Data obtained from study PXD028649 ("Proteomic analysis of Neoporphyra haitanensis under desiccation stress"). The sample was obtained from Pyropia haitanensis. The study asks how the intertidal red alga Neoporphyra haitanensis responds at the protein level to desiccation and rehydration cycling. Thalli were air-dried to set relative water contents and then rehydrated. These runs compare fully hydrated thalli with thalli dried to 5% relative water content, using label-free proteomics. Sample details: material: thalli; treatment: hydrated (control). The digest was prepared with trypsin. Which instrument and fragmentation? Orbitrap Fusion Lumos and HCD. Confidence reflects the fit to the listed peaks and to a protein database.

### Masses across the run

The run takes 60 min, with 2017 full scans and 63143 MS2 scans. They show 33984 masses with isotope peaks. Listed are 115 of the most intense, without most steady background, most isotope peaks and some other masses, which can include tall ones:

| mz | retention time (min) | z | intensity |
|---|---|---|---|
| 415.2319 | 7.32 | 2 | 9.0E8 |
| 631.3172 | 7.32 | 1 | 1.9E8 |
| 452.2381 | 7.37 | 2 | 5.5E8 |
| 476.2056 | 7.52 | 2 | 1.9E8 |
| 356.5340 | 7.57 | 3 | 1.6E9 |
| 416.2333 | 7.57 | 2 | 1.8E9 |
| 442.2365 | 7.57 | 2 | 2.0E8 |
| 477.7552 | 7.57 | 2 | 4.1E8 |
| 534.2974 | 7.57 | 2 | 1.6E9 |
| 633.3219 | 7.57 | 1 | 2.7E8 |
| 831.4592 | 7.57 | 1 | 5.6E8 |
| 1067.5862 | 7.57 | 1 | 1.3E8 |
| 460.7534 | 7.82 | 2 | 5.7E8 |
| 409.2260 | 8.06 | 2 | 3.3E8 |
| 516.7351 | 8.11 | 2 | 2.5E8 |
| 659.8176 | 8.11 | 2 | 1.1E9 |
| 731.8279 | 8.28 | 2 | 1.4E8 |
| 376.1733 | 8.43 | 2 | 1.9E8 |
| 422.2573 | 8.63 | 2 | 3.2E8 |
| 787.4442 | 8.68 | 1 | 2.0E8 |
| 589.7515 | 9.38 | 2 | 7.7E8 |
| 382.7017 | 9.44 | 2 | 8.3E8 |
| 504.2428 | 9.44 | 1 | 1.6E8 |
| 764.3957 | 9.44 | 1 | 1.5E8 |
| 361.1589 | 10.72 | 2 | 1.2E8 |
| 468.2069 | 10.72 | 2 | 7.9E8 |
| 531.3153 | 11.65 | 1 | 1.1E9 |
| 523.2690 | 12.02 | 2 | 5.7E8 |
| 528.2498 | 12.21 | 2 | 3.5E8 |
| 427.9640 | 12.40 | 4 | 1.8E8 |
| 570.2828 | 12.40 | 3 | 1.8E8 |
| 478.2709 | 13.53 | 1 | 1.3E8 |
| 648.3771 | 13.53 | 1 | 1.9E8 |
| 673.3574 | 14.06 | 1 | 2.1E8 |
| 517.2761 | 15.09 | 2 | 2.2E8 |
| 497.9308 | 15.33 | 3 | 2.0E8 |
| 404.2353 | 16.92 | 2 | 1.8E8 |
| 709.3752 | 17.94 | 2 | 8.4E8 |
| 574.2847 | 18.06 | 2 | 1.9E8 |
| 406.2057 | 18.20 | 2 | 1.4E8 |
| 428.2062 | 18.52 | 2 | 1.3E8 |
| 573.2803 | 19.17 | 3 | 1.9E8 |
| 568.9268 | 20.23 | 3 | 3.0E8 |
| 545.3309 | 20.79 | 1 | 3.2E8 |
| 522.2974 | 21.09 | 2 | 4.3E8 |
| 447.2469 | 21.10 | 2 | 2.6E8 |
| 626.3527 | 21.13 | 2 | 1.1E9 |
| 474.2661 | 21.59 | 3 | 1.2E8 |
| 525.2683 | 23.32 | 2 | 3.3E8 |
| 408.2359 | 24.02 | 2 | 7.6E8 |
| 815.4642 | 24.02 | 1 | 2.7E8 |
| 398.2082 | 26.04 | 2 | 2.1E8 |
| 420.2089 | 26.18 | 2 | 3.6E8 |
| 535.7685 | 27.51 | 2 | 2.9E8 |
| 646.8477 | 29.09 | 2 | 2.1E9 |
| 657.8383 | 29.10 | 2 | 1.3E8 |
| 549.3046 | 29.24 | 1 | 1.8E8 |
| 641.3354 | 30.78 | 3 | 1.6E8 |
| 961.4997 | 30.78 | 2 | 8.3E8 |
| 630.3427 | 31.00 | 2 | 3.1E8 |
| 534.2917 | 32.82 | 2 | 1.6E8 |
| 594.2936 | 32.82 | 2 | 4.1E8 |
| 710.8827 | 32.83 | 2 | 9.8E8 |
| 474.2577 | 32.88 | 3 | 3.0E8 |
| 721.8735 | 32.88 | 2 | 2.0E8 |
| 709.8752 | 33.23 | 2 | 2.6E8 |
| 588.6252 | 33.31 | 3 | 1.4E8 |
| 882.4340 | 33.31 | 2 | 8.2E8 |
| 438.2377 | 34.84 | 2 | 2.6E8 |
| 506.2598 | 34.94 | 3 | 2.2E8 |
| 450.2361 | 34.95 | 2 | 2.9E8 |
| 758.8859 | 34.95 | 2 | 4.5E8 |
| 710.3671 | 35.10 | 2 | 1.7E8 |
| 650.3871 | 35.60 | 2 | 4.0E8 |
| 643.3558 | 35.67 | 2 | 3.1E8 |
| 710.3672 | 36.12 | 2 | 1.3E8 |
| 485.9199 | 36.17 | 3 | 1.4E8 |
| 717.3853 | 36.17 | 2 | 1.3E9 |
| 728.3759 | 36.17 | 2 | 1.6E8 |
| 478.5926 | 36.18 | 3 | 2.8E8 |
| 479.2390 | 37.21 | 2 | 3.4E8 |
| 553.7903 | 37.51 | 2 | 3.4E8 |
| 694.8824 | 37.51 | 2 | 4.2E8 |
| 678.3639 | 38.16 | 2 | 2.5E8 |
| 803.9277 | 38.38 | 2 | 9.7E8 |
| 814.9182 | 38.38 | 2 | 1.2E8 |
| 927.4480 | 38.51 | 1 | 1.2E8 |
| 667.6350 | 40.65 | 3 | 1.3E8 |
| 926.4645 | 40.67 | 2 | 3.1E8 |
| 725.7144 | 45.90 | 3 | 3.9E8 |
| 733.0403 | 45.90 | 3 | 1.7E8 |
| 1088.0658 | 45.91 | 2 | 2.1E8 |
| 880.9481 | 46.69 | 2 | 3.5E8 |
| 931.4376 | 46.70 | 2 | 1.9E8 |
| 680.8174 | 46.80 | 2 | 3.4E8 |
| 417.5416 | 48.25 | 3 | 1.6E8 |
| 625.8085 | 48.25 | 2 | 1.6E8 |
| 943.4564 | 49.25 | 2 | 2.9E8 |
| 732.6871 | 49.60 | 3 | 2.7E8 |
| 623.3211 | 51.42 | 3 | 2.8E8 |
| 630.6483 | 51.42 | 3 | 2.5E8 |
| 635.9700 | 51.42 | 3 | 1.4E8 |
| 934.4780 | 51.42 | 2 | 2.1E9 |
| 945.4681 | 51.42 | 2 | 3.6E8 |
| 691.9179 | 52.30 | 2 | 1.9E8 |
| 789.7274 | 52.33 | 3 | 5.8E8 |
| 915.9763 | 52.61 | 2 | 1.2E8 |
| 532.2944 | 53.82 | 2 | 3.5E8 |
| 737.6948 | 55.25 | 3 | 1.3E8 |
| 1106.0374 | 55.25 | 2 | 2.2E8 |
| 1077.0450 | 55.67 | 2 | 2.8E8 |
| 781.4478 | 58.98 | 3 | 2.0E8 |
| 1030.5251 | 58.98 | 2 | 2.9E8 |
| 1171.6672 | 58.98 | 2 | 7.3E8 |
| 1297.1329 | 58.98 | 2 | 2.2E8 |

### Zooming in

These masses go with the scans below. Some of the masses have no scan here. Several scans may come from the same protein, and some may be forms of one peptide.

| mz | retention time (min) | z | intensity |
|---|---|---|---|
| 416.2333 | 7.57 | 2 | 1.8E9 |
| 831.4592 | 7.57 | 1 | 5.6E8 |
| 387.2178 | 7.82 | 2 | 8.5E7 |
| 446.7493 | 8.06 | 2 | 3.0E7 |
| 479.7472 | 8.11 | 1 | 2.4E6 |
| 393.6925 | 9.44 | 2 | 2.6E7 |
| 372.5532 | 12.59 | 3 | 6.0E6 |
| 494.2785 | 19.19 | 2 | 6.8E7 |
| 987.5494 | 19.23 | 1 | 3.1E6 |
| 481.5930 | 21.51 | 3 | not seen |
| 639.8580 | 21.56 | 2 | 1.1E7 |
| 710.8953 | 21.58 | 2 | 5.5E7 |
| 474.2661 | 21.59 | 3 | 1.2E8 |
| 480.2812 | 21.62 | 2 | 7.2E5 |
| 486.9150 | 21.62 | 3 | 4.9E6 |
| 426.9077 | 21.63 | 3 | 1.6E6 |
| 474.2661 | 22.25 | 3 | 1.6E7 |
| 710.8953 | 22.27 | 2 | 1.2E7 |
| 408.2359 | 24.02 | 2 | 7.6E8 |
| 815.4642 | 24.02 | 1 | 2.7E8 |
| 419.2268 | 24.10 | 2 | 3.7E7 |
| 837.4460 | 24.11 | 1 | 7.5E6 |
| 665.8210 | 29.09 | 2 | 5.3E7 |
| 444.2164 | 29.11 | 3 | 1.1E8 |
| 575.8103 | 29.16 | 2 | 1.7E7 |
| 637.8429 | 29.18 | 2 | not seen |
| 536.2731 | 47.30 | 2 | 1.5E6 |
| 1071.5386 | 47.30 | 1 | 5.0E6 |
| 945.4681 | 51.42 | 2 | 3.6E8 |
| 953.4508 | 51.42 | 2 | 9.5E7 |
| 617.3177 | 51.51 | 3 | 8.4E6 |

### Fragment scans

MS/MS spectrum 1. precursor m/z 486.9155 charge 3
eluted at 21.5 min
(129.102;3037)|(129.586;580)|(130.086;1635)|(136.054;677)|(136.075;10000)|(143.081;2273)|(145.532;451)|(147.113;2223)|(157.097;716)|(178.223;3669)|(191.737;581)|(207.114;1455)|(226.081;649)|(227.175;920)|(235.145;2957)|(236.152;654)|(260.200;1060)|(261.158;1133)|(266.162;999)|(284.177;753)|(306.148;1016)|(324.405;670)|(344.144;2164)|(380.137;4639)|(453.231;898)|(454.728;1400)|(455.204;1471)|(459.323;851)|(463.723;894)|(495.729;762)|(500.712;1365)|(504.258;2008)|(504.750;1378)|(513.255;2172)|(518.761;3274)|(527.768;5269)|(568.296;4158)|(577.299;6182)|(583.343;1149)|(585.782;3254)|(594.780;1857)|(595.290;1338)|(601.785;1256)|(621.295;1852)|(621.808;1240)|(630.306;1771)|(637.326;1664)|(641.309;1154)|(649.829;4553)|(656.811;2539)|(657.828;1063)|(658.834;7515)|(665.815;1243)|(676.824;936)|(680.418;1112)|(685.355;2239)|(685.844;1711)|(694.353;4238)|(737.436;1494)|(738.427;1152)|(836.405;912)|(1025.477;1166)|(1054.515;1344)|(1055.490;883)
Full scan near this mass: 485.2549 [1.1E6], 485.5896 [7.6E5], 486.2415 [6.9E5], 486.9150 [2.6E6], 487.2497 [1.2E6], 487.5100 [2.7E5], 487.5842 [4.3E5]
Explained peaks:
147.113: y1
459.323: y4
1054.515: y10
527.768: y10(2+)
577.299: y11(2+)
658.834: y12(2+)
694.353: y13(2+)
143.081: b2
306.148: b3
656.811: b13(2+)
129.102: y1-H2O
130.086: y1-NH3
836.405: y7-NH3
518.761: y10-H2O(2+)
568.296: y11-H2O(2+)
649.829: y12-H2O(2+)
685.355: y13-H2O(2+)
685.844: y13-NH3(2+)
157.097: int(VG)
136.075: imm Y
Proposed peptide: AAYVGGSDLQALKK and a calcium ion in place of two protons (+37.947 Da), position not fixed by the fragments
Confidence: tentative
Close rivals: -
Protein: R-phycoerythrin beta chain (cpeB, Q0ZHI8, Pyropia haitanensis), if the peptide is right

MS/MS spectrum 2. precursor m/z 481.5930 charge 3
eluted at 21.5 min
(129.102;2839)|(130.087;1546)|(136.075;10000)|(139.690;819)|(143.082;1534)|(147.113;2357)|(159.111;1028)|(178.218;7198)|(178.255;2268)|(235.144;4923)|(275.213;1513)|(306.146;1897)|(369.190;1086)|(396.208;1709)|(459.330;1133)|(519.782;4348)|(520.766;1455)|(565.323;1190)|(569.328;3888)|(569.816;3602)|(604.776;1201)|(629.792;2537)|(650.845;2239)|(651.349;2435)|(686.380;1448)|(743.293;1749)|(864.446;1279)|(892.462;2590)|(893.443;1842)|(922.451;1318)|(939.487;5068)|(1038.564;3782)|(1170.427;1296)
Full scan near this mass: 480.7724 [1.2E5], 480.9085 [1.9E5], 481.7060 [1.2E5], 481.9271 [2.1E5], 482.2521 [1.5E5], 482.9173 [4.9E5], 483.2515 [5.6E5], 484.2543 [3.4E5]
Explained peaks:
147.113: y1
275.213: y2
459.330: y4
1038.564: y10
519.782: y10(2+)
650.845: y12(2+)
143.082: b2
306.146: b3
743.293: b8
129.102: y1-H2O
130.087: y1-NH3
136.075: imm Y
651.349: y12(2+) 13C
Proposed peptide: AAYVGGSDLQALKK and a sodium ion in place of a proton (+21.982 Da), position not fixed by the fragments
Confidence: good
Close rivals: -
Protein: R-phycoerythrin beta chain (cpeB, Q0ZHI8, Pyropia haitanensis)

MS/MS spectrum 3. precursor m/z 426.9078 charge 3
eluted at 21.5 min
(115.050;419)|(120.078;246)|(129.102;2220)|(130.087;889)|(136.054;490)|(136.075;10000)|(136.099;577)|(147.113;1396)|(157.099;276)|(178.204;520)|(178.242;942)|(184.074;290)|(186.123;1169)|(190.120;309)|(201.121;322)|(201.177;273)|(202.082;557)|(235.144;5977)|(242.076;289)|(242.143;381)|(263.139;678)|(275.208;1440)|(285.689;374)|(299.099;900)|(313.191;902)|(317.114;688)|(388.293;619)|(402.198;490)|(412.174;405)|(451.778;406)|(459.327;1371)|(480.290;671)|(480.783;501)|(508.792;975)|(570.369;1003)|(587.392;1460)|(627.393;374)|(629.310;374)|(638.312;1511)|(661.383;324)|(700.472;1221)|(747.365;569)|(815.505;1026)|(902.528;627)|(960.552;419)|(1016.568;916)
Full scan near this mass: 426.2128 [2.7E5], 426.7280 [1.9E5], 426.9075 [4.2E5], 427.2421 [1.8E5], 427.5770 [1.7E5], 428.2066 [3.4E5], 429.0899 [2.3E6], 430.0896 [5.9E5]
Compared with scan 2, the neutral mass is about 164.06 Da lighter. The peaks in common include scan 2's y1, y2 and y4.
Explained peaks:
147.113: y1
275.208: y2
388.293: y3
459.327: y4
587.392: y5
700.472: y6
815.505: y7
902.528: y8
1016.568: y10
508.792: y10(2+)
263.139: b2
129.102: y1-H2O
130.087: y1-NH3
570.369: y5-NH3
285.689: y5-NH3(2+)
235.144: a2
115.050: int(GG)
157.099: int(VG)
202.082: int(GGS)
136.075: imm Y
Proposed peptide: YVGGSDLQALKK
Confidence: firm
Close rivals: -
Protein: R-phycoerythrin beta chain (cpeB, Q0ZHI8, Pyropia haitanensis)

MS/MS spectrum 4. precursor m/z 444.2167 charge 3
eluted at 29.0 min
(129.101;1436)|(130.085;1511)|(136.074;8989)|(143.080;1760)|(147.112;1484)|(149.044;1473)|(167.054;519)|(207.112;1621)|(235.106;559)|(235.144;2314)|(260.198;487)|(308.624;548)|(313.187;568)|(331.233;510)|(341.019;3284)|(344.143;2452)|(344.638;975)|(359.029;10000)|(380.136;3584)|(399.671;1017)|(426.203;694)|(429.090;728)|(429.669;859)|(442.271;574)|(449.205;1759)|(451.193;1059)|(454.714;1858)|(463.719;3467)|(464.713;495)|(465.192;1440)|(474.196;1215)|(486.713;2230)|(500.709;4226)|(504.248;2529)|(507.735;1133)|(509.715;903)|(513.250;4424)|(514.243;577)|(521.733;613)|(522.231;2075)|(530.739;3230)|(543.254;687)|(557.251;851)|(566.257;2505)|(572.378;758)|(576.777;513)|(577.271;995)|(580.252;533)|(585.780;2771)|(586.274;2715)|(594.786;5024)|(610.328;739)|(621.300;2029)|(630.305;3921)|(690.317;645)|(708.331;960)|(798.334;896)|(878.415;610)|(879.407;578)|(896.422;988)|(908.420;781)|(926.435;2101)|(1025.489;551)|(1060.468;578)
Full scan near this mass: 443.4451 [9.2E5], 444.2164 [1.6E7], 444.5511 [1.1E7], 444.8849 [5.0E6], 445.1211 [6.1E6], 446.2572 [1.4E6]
Compared with scan 2, this peptide measures about 112.13 Da lighter. The peaks in common include that scan's b2 and y1. Shifted by that mass, divided by the ion's charge: scan 2's y10 to 926.435 (y9 here), y10(2+) to 463.719 (y9(2+) here), y12(2+) to 594.786 (y11(2+) here).
Explained peaks:
147.112: y1
260.198: y2
331.233: y3
572.378: y5
926.435: y9
463.719: y9(2+)
1025.489: y10
513.250: y10(2+)
594.786: y11(2+)
630.305: y12(2+)
143.080: b2
129.101: y1-H2O
130.085: y1-NH3
442.271: y4-NH3
708.331: y6-NH3
426.203: y8-H2O(2+)
908.420: y9-H2O
454.714: y9-H2O(2+)
504.248: y10-H2O(2+)
585.780: y11-H2O(2+)
586.274: y11-NH3(2+)
621.300: y12-H2O(2+)
313.187: int(LQA)
136.074: imm Y
Proposed peptide: AAYVGGSDLQALK, carrying a calcium ion in place of two protons (+37.947 Da) at an undetermined site
Confidence: good
Close rivals: -
Protein: R-phycoerythrin beta chain (cpeB, Q0ZHI8, Pyropia haitanensis)

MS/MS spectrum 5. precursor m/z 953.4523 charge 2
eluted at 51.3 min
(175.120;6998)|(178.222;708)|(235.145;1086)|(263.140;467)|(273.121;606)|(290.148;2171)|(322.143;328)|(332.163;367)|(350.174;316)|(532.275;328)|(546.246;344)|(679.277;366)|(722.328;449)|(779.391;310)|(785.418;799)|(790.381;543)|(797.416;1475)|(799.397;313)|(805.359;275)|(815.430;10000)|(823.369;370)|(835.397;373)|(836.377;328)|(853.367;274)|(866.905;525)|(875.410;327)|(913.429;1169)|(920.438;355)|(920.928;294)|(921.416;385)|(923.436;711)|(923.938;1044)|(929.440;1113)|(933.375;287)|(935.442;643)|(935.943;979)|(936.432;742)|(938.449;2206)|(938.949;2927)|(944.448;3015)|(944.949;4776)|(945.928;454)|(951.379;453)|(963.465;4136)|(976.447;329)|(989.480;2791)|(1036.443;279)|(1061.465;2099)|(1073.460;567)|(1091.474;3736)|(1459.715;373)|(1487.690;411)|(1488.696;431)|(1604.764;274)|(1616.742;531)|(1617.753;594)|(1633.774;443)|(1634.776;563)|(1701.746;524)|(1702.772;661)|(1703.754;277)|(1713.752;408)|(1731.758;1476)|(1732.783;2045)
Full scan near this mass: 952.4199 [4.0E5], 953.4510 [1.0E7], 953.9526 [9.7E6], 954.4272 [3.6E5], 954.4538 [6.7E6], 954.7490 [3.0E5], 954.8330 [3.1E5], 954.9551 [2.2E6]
Explained peaks: nothing assigned
Proposed peptide: no confident match

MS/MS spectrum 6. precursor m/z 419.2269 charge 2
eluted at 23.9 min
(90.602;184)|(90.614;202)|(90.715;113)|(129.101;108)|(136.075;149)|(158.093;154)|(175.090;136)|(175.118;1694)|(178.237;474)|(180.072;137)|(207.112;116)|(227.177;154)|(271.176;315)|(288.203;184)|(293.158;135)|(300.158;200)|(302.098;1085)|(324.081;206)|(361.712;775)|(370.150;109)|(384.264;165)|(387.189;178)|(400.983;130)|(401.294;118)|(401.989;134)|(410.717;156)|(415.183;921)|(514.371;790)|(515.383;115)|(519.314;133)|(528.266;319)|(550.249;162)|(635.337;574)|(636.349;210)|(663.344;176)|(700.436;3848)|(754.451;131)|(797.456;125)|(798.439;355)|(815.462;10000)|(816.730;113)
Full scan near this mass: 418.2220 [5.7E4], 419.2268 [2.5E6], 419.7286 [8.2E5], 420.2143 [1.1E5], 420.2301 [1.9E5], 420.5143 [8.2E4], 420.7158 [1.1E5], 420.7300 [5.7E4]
Explained peaks:
175.118: y1
288.203: y2
514.371: y4
700.436: y6
324.081: b3
550.249: b5
158.093: y1-NH3
271.176: y2-NH3
384.264: y3-NH3
410.717: parent-NH3(2+)
300.158: int(GEI)
Proposed peptide: DGEIILR and a sodium ion in place of a proton (+21.982 Da), position not fixed by the fragments
Confidence: good
Close rivals: -
Protein: R-phycoerythrin beta chain (cpeB, Q0ZHI8, Pyropia haitanensis)

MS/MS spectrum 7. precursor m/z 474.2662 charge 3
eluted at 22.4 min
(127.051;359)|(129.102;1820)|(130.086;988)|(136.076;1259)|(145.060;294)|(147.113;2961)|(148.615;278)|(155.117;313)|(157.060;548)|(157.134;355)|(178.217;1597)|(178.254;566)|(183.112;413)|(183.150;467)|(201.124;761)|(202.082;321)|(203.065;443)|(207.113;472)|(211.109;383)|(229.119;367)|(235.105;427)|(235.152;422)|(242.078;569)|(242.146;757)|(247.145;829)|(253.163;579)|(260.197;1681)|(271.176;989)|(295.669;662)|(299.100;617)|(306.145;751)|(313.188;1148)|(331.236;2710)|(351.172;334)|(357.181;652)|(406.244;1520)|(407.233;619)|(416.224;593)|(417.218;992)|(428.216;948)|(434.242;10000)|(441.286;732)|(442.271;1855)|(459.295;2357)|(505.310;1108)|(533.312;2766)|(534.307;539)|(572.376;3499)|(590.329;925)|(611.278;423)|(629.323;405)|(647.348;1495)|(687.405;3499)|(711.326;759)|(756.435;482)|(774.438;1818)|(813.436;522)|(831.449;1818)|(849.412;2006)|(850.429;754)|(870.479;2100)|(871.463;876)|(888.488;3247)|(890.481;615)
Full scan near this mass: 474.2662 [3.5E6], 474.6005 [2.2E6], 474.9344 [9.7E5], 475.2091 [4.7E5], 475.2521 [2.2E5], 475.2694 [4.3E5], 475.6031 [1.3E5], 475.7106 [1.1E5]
Compared with scan 4, the neutral mass is about 90.15 Da heavier. Shared peaks include scan 4's y1, y2, y3 and y5.
Explained peaks:
147.113: y1
260.197: y2
331.236: y3
459.295: y4
572.376: y5
687.405: y6
774.438: y7
831.449: y8
416.224: y8(2+)
888.488: y9
271.176: b3
434.242: b4
533.312: b5
590.329: b6
295.669: b6(2+)
647.348: b7
849.412: b9
129.102: y1-H2O
130.086: y1-NH3
441.286: y4-H2O
442.271: y4-NH3
756.435: y7-H2O
813.436: y8-H2O
407.233: y8-H2O(2+)
870.479: y9-H2O
871.463: y9-NH3
183.112: b2-NH3
253.163: b3-H2O
417.218: b4-NH3
629.323: b13-NH3(2+)
406.244: a4
127.051: int(GS-H2O)
145.060: int(GS)
201.124: int(DL-CO)
202.082: int(GGS)
203.065: int(SD)
229.119: int(DL)
306.145: int(AAY)
313.188: int(LQA)
428.216: int(DLQA)
136.076: imm Y
Proposed peptide: KAAYVGGSDLQALK
Confidence: firm
Close rivals: -
Protein: R-phycoerythrin beta chain (cpeB, Q0ZHI8, Pyropia haitanensis)

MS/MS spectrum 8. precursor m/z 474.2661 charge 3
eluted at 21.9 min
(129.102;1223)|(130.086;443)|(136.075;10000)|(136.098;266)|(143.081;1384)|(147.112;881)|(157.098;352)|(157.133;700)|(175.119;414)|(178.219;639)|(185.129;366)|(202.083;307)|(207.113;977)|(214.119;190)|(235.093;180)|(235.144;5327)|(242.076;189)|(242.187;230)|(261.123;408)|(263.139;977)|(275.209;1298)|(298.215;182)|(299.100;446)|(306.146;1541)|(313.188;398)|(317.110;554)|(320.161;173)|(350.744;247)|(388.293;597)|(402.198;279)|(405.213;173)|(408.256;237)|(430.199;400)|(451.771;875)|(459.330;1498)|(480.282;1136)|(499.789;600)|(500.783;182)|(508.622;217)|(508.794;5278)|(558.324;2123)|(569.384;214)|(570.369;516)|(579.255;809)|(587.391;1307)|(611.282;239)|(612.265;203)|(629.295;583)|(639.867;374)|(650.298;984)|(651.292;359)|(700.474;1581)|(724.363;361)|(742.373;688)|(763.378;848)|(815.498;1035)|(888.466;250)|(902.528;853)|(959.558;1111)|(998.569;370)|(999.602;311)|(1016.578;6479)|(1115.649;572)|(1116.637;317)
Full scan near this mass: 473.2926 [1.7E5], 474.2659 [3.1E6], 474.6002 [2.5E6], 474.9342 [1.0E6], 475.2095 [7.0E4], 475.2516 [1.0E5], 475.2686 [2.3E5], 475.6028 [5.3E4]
Relative to scan 2, this peptide measures about 21.98 Da lighter. The peaks in common include scan 2's b2, b3, y1, y2 and y4. Shifted by that mass, divided by the ion's charge: scan 2's y10 to 1016.578, y10(2+) to 508.794, y12(2+) to 639.867.
Explained peaks:
147.112: y1
275.209: y2
388.293: y3
459.330: y4
587.391: y5
700.474: y6
350.744: y6(2+)
815.498: y7
408.256: y7(2+)
902.528: y8
451.771: y8(2+)
959.558: y9
480.282: y9(2+)
1016.578: y10
508.794: y10(2+)
1115.649: y11
558.324: y11(2+)
639.867: y12(2+)
143.081: b2
306.146: b3
405.213: b4
129.102: y1-H2O
130.086: y1-NH3
570.369: y5-NH3
998.569: y10-H2O
499.789: y10-H2O(2+)
157.098: int(VG)
157.133: int(AL-CO)
185.129: int(AL)
202.083: int(GGS)
214.119: int(VGG)
235.144: int(YV-CO)
242.187: int(LK)
263.139: int(YV)
313.188: int(LQA)
317.110: int(GGSD)
320.161: int(YVG)
136.075: imm Y
Proposed peptide: AAYVGGSDLQALKK
Confidence: firm
Close rivals: -
Protein: R-phycoerythrin beta chain (cpeB, Q0ZHI8, Pyropia haitanensis)

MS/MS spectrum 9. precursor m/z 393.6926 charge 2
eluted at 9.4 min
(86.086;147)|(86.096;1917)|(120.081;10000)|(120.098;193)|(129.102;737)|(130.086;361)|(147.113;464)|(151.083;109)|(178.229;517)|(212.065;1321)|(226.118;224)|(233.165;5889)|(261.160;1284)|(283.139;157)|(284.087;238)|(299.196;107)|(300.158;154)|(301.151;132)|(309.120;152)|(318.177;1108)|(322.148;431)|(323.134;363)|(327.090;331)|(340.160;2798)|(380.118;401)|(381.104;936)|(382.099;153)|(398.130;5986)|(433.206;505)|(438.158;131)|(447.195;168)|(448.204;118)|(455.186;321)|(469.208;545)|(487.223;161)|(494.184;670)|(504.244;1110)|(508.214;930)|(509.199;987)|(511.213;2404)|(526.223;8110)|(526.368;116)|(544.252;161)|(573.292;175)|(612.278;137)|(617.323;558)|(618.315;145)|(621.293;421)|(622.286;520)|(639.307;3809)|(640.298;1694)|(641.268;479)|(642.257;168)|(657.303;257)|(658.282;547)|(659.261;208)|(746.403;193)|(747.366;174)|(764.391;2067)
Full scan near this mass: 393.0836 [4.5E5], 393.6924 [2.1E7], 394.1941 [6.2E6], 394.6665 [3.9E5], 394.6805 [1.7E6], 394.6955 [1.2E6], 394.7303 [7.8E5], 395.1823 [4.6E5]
Explained peaks: nothing assigned
Proposed peptide: unknown

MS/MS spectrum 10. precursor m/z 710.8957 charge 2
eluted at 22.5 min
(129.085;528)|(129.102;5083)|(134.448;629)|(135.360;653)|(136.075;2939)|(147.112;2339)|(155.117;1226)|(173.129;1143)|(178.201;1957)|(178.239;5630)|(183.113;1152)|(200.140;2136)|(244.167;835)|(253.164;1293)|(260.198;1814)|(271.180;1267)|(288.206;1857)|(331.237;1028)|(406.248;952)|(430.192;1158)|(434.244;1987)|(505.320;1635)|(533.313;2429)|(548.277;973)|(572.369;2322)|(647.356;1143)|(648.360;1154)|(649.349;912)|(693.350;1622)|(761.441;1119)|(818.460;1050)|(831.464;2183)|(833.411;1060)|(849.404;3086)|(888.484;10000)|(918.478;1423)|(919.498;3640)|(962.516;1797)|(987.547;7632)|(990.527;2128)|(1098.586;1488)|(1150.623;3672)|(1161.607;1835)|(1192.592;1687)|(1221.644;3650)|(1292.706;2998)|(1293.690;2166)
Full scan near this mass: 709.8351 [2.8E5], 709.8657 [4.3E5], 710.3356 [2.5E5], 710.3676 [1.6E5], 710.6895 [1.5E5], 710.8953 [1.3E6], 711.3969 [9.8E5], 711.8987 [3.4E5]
Same neutral mass as scan 7, at another charge and at about the same time. Recurring here: scan 7's b7, b9, y1, y2, y3, y5, y8 and y9.
Explained peaks:
147.112: y1
260.198: y2
331.237: y3
572.369: y5
831.464: y8
888.484: y9
987.547: y10
1150.623: y11
1221.644: y12
1292.706: y13
200.140: b2
271.180: b3
434.244: b4
533.313: b5
647.356: b7
849.404: b9
962.516: b10
1161.607: b12
129.102: y1-H2O
183.113: b2-NH3
253.164: b3-H2O
406.248: a4
505.320: a5
136.075: imm Y
Proposed peptide: KAAYVGGSDLQALK
Confidence: firm
Close rivals: -
Protein: R-phycoerythrin beta chain (cpeB, Q0ZHI8, Pyropia haitanensis)

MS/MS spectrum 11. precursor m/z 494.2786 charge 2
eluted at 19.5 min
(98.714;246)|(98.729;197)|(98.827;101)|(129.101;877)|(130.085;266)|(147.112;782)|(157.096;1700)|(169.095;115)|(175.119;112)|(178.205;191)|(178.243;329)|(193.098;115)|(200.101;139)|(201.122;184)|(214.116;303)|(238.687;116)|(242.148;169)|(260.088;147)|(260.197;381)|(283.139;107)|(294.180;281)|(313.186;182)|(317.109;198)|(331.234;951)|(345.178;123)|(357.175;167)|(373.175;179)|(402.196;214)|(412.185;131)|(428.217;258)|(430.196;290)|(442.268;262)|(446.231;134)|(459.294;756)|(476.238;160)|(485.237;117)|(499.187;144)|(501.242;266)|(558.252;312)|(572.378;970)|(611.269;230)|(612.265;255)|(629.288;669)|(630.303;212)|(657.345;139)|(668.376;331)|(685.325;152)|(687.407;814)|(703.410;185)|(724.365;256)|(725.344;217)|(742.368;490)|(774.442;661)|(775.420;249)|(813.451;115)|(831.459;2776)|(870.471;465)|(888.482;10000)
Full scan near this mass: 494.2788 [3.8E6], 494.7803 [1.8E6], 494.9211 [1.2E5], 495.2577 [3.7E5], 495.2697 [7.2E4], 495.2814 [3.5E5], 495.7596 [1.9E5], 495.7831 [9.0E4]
Compared with scan 7, this peptide measures about 433.23 Da lighter. The peaks in common include that scan's y2, y3, y4, y5, y6, y7, y8 and y9. Shifted by that mass: that scan's b6 to 157.096 (b2 here), b7 to 214.116 (b3 here).
Explained peaks:
147.112: y1
260.197: y2
331.234: y3
459.294: y4
572.378: y5
687.407: y6
774.442: y7
831.459: y8
888.482: y9
157.096: b2
214.116: b3
130.085: y1-NH3
442.268: y4-NH3
813.451: y8-H2O
870.471: y9-H2O
283.139: b4-H2O
129.101: a2
242.148: int(LQ)
260.088: int(GSD)
313.186: int(LQA)
317.109: int(GGSD)
357.175: int(DLQ)
373.175: int(GSDL)
428.217: int(DLQA)
Proposed peptide: VGGSDLQALK
Confidence: firm
Close rivals: -
Protein: R-phycoerythrin beta chain (cpeB, Q0ZHI8, Pyropia haitanensis)

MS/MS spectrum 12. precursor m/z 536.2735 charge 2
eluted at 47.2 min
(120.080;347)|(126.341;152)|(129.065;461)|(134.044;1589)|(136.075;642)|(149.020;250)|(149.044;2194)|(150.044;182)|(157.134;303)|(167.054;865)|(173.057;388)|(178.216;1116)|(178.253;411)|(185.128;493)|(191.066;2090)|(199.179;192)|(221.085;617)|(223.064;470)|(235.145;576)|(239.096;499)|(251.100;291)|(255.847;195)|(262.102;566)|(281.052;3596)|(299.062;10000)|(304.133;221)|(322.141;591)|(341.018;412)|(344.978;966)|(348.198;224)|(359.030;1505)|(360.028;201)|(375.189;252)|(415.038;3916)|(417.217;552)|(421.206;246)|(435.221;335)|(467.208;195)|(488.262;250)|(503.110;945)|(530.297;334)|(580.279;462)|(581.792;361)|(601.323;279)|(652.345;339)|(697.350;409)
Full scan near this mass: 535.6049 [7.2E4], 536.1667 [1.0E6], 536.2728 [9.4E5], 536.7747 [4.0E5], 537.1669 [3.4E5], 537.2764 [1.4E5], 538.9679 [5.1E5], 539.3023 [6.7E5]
Explained peaks:
134.044: y1
191.066: y2
262.102: y3
375.189: y4
488.262: y5
697.350: b6
173.057: y2-H2O
235.145: a2
136.075: imm Y
Proposed peptide: YVSYALLAGD
Confidence: firm
Close rivals: -
Protein: R-phycoerythrin beta chain (cpeB, Q0ZHI8, Pyropia haitanensis)

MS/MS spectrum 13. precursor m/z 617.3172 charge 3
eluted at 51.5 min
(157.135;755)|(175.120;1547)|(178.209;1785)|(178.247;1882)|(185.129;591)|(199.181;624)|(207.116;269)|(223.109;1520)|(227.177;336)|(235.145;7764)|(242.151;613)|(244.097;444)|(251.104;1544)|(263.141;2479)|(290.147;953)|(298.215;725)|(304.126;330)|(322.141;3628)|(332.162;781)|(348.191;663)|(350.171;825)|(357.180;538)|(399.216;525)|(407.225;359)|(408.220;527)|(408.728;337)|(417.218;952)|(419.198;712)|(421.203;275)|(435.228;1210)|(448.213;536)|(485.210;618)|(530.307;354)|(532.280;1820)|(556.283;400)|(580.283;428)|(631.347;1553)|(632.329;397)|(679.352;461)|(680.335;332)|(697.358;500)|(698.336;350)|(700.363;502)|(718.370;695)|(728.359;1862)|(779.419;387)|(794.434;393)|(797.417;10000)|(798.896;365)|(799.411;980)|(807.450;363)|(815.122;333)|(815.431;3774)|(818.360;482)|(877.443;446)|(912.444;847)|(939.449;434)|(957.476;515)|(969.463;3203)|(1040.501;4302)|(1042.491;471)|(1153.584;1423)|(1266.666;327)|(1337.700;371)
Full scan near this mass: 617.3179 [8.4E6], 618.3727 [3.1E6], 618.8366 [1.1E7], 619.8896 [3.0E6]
Explained peaks: nothing assigned
Proposed peptide: unknown

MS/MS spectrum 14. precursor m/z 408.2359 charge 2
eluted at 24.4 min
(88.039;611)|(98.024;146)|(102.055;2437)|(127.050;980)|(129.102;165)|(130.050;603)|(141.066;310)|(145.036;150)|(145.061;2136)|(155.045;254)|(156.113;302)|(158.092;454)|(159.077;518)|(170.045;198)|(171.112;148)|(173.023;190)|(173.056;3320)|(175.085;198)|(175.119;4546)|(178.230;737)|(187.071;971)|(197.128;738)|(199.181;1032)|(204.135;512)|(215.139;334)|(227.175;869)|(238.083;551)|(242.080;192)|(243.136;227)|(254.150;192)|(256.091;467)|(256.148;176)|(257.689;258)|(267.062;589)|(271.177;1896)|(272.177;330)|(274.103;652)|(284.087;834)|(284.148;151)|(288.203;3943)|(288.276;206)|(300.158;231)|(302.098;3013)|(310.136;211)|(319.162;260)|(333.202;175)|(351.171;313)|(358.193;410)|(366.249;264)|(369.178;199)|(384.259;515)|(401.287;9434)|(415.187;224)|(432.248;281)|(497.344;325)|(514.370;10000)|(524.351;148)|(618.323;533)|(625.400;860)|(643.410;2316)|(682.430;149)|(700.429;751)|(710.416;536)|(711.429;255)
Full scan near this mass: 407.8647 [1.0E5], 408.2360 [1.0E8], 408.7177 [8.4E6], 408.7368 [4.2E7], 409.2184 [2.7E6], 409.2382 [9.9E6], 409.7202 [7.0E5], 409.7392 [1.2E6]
Against scan 6, the neutral mass is about 21.98 Da lighter. The peaks in common include scan 6's y1, y2, y4 and y6. Shifted by that mass: scan 6's b3 to 302.098.
Explained peaks:
175.119: y1
288.203: y2
401.287: y3
514.370: y4
257.689: y4(2+)
643.410: y5
700.429: y6
173.056: b2
302.098: b3
415.187: b4
158.092: y1-NH3
271.177: y2-NH3
384.259: y3-NH3
497.344: y4-NH3
625.400: y5-H2O
682.430: y6-H2O
155.045: b2-H2O
284.087: b3-H2O
88.039: a1
145.061: a2
274.103: a3
159.077: int(GE-CO)
187.071: int(GE)
199.181: int(II-CO)
215.139: int(EI-CO)
227.175: int(II)
243.136: int(EI)
300.158: int(GEI)
102.055: imm E
Proposed peptide: DGEIILR
Confidence: firm
Close rivals: -
Protein: R-phycoerythrin beta chain (cpeB, Q0ZHI8, Pyropia haitanensis)

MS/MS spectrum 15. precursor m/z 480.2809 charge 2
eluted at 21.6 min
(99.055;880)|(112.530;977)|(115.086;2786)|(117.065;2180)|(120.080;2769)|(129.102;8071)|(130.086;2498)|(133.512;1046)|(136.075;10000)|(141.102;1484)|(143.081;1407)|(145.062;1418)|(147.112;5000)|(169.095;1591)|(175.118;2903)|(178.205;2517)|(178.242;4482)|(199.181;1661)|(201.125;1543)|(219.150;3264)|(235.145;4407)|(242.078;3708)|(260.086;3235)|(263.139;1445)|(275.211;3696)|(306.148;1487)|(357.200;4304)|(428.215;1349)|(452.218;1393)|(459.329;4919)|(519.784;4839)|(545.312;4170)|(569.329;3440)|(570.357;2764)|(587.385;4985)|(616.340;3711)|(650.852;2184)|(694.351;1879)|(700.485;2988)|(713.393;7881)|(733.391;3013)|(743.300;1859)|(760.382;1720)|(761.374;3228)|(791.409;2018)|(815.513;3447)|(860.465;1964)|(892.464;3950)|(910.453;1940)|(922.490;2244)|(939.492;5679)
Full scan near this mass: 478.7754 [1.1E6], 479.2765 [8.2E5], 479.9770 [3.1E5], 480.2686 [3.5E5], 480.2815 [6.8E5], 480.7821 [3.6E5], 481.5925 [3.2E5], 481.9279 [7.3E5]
Compared with scan 3, the neutral mass is about 319.15 Da lighter. The two peak together, so the shorter may have broken off the longer in the ion source. Recurring here: scan 3's y1, y2, y4, y5, y6 and y7.
Explained peaks:
147.112: y1
275.211: y2
459.329: y4
587.385: y5
700.485: y6
815.513: y7
145.062: b2
260.086: b3
129.102: y1-H2O
130.086: y1-NH3
570.357: y5-NH3
242.078: b3-H2O
117.065: a2
428.215: int(DLQA)
Proposed peptide: GSDLQALKK
Confidence: firm
Close rivals: -
Protein: R-phycoerythrin beta chain (cpeB, Q0ZHI8, Pyropia haitanensis)

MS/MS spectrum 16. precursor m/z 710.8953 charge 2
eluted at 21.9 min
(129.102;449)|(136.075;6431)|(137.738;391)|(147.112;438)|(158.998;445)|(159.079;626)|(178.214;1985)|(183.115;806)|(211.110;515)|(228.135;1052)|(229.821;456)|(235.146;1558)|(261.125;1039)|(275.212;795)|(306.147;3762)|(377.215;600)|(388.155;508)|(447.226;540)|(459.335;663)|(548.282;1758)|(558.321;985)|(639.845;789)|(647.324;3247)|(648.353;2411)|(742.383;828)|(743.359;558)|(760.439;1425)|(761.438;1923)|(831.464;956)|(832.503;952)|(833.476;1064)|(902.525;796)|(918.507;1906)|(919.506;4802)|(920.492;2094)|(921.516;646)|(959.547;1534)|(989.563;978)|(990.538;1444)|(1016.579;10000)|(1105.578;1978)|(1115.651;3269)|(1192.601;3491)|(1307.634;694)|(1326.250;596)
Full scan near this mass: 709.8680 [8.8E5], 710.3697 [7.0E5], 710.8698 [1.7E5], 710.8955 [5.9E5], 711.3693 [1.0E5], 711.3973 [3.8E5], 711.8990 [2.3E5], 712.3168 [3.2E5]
Same neutral mass as scan 8, at another charge and at about the same time. Shared peaks include scan 8's y1, y2, y4, y8, y9, y10, y11 and y11(2+).
Explained peaks:
147.112: y1
275.212: y2
459.335: y4
902.525: y8
959.547: y9
1016.579: y10
1115.651: y11
558.321: y11(2+)
639.845: y12(2+)
306.147: b3
129.102: y1-H2O
136.075: imm Y
Proposed peptide: AAYVGGSDLQALKK
Confidence: firm
Close rivals: -
Protein: R-phycoerythrin beta chain (cpeB, Q0ZHI8, Pyropia haitanensis)

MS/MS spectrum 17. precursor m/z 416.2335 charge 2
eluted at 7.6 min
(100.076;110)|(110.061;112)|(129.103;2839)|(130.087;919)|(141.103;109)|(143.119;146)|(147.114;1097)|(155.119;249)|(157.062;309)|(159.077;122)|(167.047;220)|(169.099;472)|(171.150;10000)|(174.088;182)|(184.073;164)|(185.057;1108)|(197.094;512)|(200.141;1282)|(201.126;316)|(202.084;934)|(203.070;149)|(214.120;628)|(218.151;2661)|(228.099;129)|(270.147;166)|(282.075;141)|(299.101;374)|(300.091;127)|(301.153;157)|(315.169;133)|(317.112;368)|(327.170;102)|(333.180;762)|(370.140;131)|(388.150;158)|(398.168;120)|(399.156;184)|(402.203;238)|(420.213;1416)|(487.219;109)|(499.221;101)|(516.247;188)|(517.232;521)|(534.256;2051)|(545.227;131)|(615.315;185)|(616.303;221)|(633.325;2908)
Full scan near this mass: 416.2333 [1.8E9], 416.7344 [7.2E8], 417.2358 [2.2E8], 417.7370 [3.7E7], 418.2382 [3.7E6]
Explained peaks:
147.114: y1
218.151: y2
333.180: y3
420.213: y4
534.256: y5
633.325: y6
129.103: y1-H2O
130.087: y1-NH3
200.141: y2-H2O
201.126: y2-NH3
315.169: y3-H2O
402.203: y4-H2O
516.247: y5-H2O
517.232: y5-NH3
615.315: y6-H2O
616.303: y6-NH3
171.150: a2
174.088: int(NS-CO)
184.073: int(NS-H2O)
185.057: int(SD-H2O)
202.084: int(NS)
203.070: int(SD)
214.120: int(VN)
299.101: int(NSD-H2O)
301.153: int(VNS)
317.112: int(NSD)
388.150: int(NSDA)
Proposed peptide: VVVNSDAK
Confidence: firm
Close rivals: -
Protein: R-phycoerythrin beta chain (cpeB, Q0ZHI8, Pyropia haitanensis)

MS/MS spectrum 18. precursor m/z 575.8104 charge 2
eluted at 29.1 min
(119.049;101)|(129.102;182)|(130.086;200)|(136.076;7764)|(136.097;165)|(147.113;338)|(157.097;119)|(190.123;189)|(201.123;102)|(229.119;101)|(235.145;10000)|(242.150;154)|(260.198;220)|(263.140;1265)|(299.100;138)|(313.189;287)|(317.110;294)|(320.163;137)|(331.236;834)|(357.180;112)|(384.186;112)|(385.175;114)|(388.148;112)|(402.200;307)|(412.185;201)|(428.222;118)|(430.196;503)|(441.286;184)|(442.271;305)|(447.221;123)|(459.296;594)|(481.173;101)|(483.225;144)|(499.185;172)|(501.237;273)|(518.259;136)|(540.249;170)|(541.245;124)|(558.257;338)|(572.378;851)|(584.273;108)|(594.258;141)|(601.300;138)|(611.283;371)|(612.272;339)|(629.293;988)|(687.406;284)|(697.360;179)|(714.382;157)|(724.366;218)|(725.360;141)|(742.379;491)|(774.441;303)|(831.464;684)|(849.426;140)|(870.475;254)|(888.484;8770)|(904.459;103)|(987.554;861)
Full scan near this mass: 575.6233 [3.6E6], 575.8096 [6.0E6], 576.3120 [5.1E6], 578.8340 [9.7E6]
Relative to scan 3, this peptide measures about 128.10 Da lighter. Shared peaks include that scan's b2 and y1. Shifted by that mass: scan 3's y3 to 260.198 (y2 here), y4 to 331.236 (y3 here), y5 to 459.296 (y4 here), y6 to 572.378 (y5 here), y7 to 687.406 (y6 here).
Explained peaks:
147.113: y1
260.198: y2
331.236: y3
459.296: y4
572.378: y5
687.406: y6
774.441: y7
831.464: y8
888.484: y9
987.554: y10
263.140: b2
320.163: b3
129.102: y1-H2O
130.086: y1-NH3
441.286: y4-H2O
442.271: y4-NH3
870.475: y9-H2O
235.145: a2
157.097: int(VG)
201.123: int(DL-CO)
229.119: int(DL)
242.150: int(LQ)
313.189: int(LQA)
317.110: int(GGSD)
357.180: int(DLQ)
136.076: imm Y
Proposed peptide: YVGGSDLQALK
Confidence: firm
Close rivals: -
Protein: R-phycoerythrin beta chain (cpeB, Q0ZHI8, Pyropia haitanensis)

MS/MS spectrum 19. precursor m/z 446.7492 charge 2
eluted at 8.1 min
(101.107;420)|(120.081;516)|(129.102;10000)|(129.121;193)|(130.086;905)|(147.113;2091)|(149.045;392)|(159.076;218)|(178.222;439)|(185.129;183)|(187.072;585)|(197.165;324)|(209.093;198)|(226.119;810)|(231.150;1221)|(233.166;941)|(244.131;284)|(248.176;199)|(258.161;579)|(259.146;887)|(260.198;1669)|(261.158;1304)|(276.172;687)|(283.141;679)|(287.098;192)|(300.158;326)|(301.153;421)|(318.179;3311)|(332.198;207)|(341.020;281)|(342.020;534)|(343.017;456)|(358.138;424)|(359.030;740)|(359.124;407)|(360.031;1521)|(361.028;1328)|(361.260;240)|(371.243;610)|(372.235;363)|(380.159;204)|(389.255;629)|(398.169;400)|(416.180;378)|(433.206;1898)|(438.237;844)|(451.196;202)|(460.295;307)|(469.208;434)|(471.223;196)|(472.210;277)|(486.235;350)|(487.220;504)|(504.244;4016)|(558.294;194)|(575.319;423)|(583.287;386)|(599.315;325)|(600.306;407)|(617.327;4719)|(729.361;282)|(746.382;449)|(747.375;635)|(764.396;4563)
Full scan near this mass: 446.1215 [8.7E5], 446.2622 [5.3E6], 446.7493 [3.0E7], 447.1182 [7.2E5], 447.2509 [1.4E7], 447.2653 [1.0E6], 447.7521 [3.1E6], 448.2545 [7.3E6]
Explained peaks:
147.113: y1
261.158: y2
318.179: y3
433.206: y4
504.244: y5
617.327: y6
764.396: y7
276.172: b2
389.255: b3
460.295: b4
575.319: b5
746.382: b7
129.102: y1-H2O
130.086: y1-NH3
244.131: y2-NH3
301.153: y3-NH3
416.180: y4-NH3
486.235: y5-H2O
487.220: y5-NH3
599.315: y6-H2O
600.306: y6-NH3
300.158: y6-H2O(2+)
747.375: y7-NH3
258.161: b2-H2O
259.146: b2-NH3
371.243: b3-H2O
372.235: b3-NH3
558.294: b5-NH3
729.361: b7-NH3
101.107: a1
248.176: a2
361.260: a3
438.237: parent-NH3(2+)
159.076: int(AD-CO)
185.129: int(IA)
187.072: int(AD)
287.098: int(DGN)
332.198: int(FIA)
358.138: int(ADGN)
120.081: imm F
Proposed peptide: KFIADGNK
Confidence: firm
Close rivals: -
Protein: R-phycoerythrin beta chain (cpeB, Q0ZHI8, Pyropia haitanensis)

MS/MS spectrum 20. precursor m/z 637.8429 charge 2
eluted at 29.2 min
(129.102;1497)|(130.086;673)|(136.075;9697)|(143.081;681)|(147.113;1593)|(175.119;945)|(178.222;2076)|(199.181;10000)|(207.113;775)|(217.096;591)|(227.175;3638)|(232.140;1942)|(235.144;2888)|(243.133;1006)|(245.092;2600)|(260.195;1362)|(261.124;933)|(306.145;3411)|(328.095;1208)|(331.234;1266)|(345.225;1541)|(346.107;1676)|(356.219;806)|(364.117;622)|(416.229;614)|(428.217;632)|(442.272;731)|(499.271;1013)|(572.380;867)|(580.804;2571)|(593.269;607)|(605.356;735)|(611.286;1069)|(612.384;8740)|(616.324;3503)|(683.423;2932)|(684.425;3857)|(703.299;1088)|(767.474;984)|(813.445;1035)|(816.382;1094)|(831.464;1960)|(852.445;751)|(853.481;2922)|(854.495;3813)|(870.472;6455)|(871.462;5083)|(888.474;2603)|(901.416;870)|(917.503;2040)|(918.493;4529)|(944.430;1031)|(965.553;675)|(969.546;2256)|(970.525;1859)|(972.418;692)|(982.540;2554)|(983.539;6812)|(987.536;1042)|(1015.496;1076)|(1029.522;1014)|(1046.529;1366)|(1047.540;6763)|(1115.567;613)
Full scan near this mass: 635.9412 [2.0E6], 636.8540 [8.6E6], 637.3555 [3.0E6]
Explained peaks: nothing assigned
Proposed peptide: none found

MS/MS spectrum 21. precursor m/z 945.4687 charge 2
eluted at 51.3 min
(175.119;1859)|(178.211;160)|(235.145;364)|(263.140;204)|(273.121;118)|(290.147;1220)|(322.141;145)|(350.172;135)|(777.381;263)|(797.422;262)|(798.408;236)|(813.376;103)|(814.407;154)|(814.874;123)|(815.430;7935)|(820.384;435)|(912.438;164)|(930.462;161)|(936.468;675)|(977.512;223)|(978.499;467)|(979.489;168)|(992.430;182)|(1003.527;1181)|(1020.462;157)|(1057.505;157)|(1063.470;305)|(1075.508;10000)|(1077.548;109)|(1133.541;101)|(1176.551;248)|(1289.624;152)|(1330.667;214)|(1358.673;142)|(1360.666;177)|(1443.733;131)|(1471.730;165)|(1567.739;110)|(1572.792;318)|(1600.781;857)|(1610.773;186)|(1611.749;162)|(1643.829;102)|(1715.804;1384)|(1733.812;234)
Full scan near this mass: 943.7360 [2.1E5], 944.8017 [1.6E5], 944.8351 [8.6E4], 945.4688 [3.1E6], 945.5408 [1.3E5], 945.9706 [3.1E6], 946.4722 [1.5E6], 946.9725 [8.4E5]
Explained peaks:
175.119: y1
290.147: y2
815.430: y7
814.407: y15(2+)
263.140: b2
350.172: b3
1075.508: b10
1358.673: b13
1471.730: b14
1600.781: b15
1715.804: b16
273.121: y2-NH3
797.422: y7-H2O
798.408: y7-NH3
992.430: y9-NH3
1063.470: y10-NH3
1176.551: y11-NH3
1289.624: y12-NH3
1360.666: y13-NH3
1610.773: y15-NH3
1057.505: b10-H2O
235.145: a2
1330.667: a13
1572.792: a15
936.468: parent-H2O(2+)
322.141: int(SYA)
Proposed peptide: YVSYALLAGDPSVLEDR with a sodium ion in place of a proton (+21.982 Da) (unlocalised)
Confidence: tentative
Close rivals: -
Protein: R-phycoerythrin beta chain (cpeB, Q0ZHI8, Pyropia haitanensis), if the peptide is right

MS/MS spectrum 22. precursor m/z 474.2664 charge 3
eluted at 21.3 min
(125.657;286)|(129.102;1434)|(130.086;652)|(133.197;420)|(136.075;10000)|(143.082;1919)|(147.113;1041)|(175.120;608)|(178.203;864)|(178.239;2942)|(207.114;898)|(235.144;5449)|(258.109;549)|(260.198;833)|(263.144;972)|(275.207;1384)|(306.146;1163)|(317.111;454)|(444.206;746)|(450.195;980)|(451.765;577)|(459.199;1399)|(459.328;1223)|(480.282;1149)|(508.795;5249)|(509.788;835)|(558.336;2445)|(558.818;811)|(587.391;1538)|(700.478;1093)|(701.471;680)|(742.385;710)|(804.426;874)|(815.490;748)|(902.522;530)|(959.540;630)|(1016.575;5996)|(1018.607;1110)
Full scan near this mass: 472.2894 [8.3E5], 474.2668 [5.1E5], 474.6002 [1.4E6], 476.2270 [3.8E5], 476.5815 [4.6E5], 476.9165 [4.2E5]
Same precursor as scan 8. The peaks in common include that scan's y6, y7, y8, y8(2+), y9, y9(2+), y10 and y10(2+).
Explained peaks:
147.113: y1
275.207: y2
459.328: y4
587.391: y5
700.478: y6
815.490: y7
902.522: y8
451.765: y8(2+)
959.540: y9
480.282: y9(2+)
1016.575: y10
508.795: y10(2+)
143.082: b2
306.146: b3
129.102: y1-H2O
130.086: y1-NH3
317.111: int(GGSD)
444.206: int(SDLQ)
136.075: imm Y
Proposed peptide: AAYVGGSDLQALKK
Confidence: firm
Close rivals: -
Protein: R-phycoerythrin beta chain (cpeB, Q0ZHI8, Pyropia haitanensis)

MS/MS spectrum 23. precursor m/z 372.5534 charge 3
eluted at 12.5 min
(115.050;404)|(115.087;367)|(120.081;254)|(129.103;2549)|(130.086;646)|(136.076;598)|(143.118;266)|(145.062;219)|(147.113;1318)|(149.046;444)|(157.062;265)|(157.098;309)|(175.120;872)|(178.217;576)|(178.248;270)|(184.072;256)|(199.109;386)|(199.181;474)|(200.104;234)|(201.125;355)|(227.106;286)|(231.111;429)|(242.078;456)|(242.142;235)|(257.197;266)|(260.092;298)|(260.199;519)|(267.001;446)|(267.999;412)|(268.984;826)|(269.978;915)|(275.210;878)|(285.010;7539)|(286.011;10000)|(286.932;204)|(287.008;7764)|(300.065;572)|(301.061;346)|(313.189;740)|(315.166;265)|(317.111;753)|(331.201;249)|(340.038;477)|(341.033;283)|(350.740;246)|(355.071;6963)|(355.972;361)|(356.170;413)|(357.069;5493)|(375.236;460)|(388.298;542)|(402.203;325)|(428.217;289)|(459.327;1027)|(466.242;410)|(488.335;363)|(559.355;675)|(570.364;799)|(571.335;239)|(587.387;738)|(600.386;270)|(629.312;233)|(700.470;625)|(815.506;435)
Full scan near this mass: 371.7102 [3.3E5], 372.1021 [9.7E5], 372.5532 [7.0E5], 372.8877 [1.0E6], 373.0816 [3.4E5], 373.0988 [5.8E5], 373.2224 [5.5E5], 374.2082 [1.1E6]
Against scan 11, the neutral mass is about 128.10 Da heavier. The peaks in common include that scan's b2 and y1. Shifted by that mass: that scan's y2 to 388.298 (y3 here), y3 to 459.327 (y4 here), y4 to 587.387 (y5 here), y5 to 700.470 (y6 here), y6 to 815.506 (y7 here).
Explained peaks:
147.113: y1
275.210: y2
388.298: y3
459.327: y4
587.387: y5
700.470: y6
350.740: y6(2+)
815.506: y7
157.098: b2
130.086: y1-NH3
257.197: y2-H2O
570.364: y5-NH3
129.103: a2
Proposed peptide: VGGSDLQALKK
Confidence: firm
Close rivals: -
Protein: R-phycoerythrin beta chain (cpeB, Q0ZHI8, Pyropia haitanensis)

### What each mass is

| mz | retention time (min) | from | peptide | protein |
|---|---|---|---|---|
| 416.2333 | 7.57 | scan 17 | VVVNSDAK | cpeB |
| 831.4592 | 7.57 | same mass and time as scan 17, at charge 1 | VVVNSDAK | cpeB |
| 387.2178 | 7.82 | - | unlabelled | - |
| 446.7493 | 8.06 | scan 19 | KFIADGNK | cpeB |
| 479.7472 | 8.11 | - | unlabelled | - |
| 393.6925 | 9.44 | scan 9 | unlabelled | - |
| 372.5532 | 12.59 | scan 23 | VGGSDLQALKK | cpeB |
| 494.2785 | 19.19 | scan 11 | VGGSDLQALK | cpeB |
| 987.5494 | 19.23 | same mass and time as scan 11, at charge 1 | VGGSDLQALK | cpeB |
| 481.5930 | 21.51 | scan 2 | AAYVGGSDLQALKK with a sodium ion in place of a proton (+21.982 Da) (unlocalised) | cpeB |
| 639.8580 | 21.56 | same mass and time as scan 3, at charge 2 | YVGGSDLQALKK | cpeB |
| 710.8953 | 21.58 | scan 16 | AAYVGGSDLQALKK | cpeB |
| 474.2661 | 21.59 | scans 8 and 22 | AAYVGGSDLQALKK | cpeB |
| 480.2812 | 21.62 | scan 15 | GSDLQALKK | cpeB |
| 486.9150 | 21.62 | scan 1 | AAYVGGSDLQALKK with a calcium ion in place of two protons (+37.947 Da); the site is not settled (only a guess) | cpeB, if the peptide is right |
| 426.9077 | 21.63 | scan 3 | YVGGSDLQALKK | cpeB |
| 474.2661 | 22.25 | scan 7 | KAAYVGGSDLQALK | cpeB |
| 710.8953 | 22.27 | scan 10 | KAAYVGGSDLQALK | cpeB |
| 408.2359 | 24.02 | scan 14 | DGEIILR | cpeB |
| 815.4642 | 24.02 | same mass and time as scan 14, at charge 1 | DGEIILR | cpeB |
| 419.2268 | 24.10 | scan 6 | DGEIILR with a sodium ion in place of a proton (+21.982 Da); the site is not settled | cpeB |
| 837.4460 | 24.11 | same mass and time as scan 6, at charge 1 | DGEIILR with a sodium ion in place of a proton (+21.982 Da) (unlocalised) | cpeB |
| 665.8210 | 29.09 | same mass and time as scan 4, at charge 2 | AAYVGGSDLQALK and a calcium ion in place of two protons (+37.947 Da), position not fixed by the fragments | cpeB |
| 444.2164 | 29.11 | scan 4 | AAYVGGSDLQALK and a calcium ion in place of two protons (+37.947 Da), position not fixed by the fragments | cpeB |
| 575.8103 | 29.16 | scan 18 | YVGGSDLQALK | cpeB |
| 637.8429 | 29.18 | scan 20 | unlabelled | - |
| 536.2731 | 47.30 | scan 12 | YVSYALLAGD | cpeB |
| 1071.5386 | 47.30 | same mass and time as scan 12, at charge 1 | YVSYALLAGD | cpeB |
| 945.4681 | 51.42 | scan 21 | YVSYALLAGDPSVLEDR with a sodium ion in place of a proton (+21.982 Da); the site is not settled (only a guess) | cpeB, if the peptide is right |
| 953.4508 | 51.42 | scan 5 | unlabelled | - |
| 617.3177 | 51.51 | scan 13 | unlabelled | - |

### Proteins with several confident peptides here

- Scans 2, 3, 4, 6, 7, 8, 10, 11, 12, 14, 15, 16, 17, 18, 19, 22 and 23: 12 peptides of R-phycoerythrin beta chain (cpeB, Q0ZHI8, Pyropia haitanensis). These scans cover residues 8-36 and 85-101 of its 177 residues. Scans 1 and 21 may belong here too.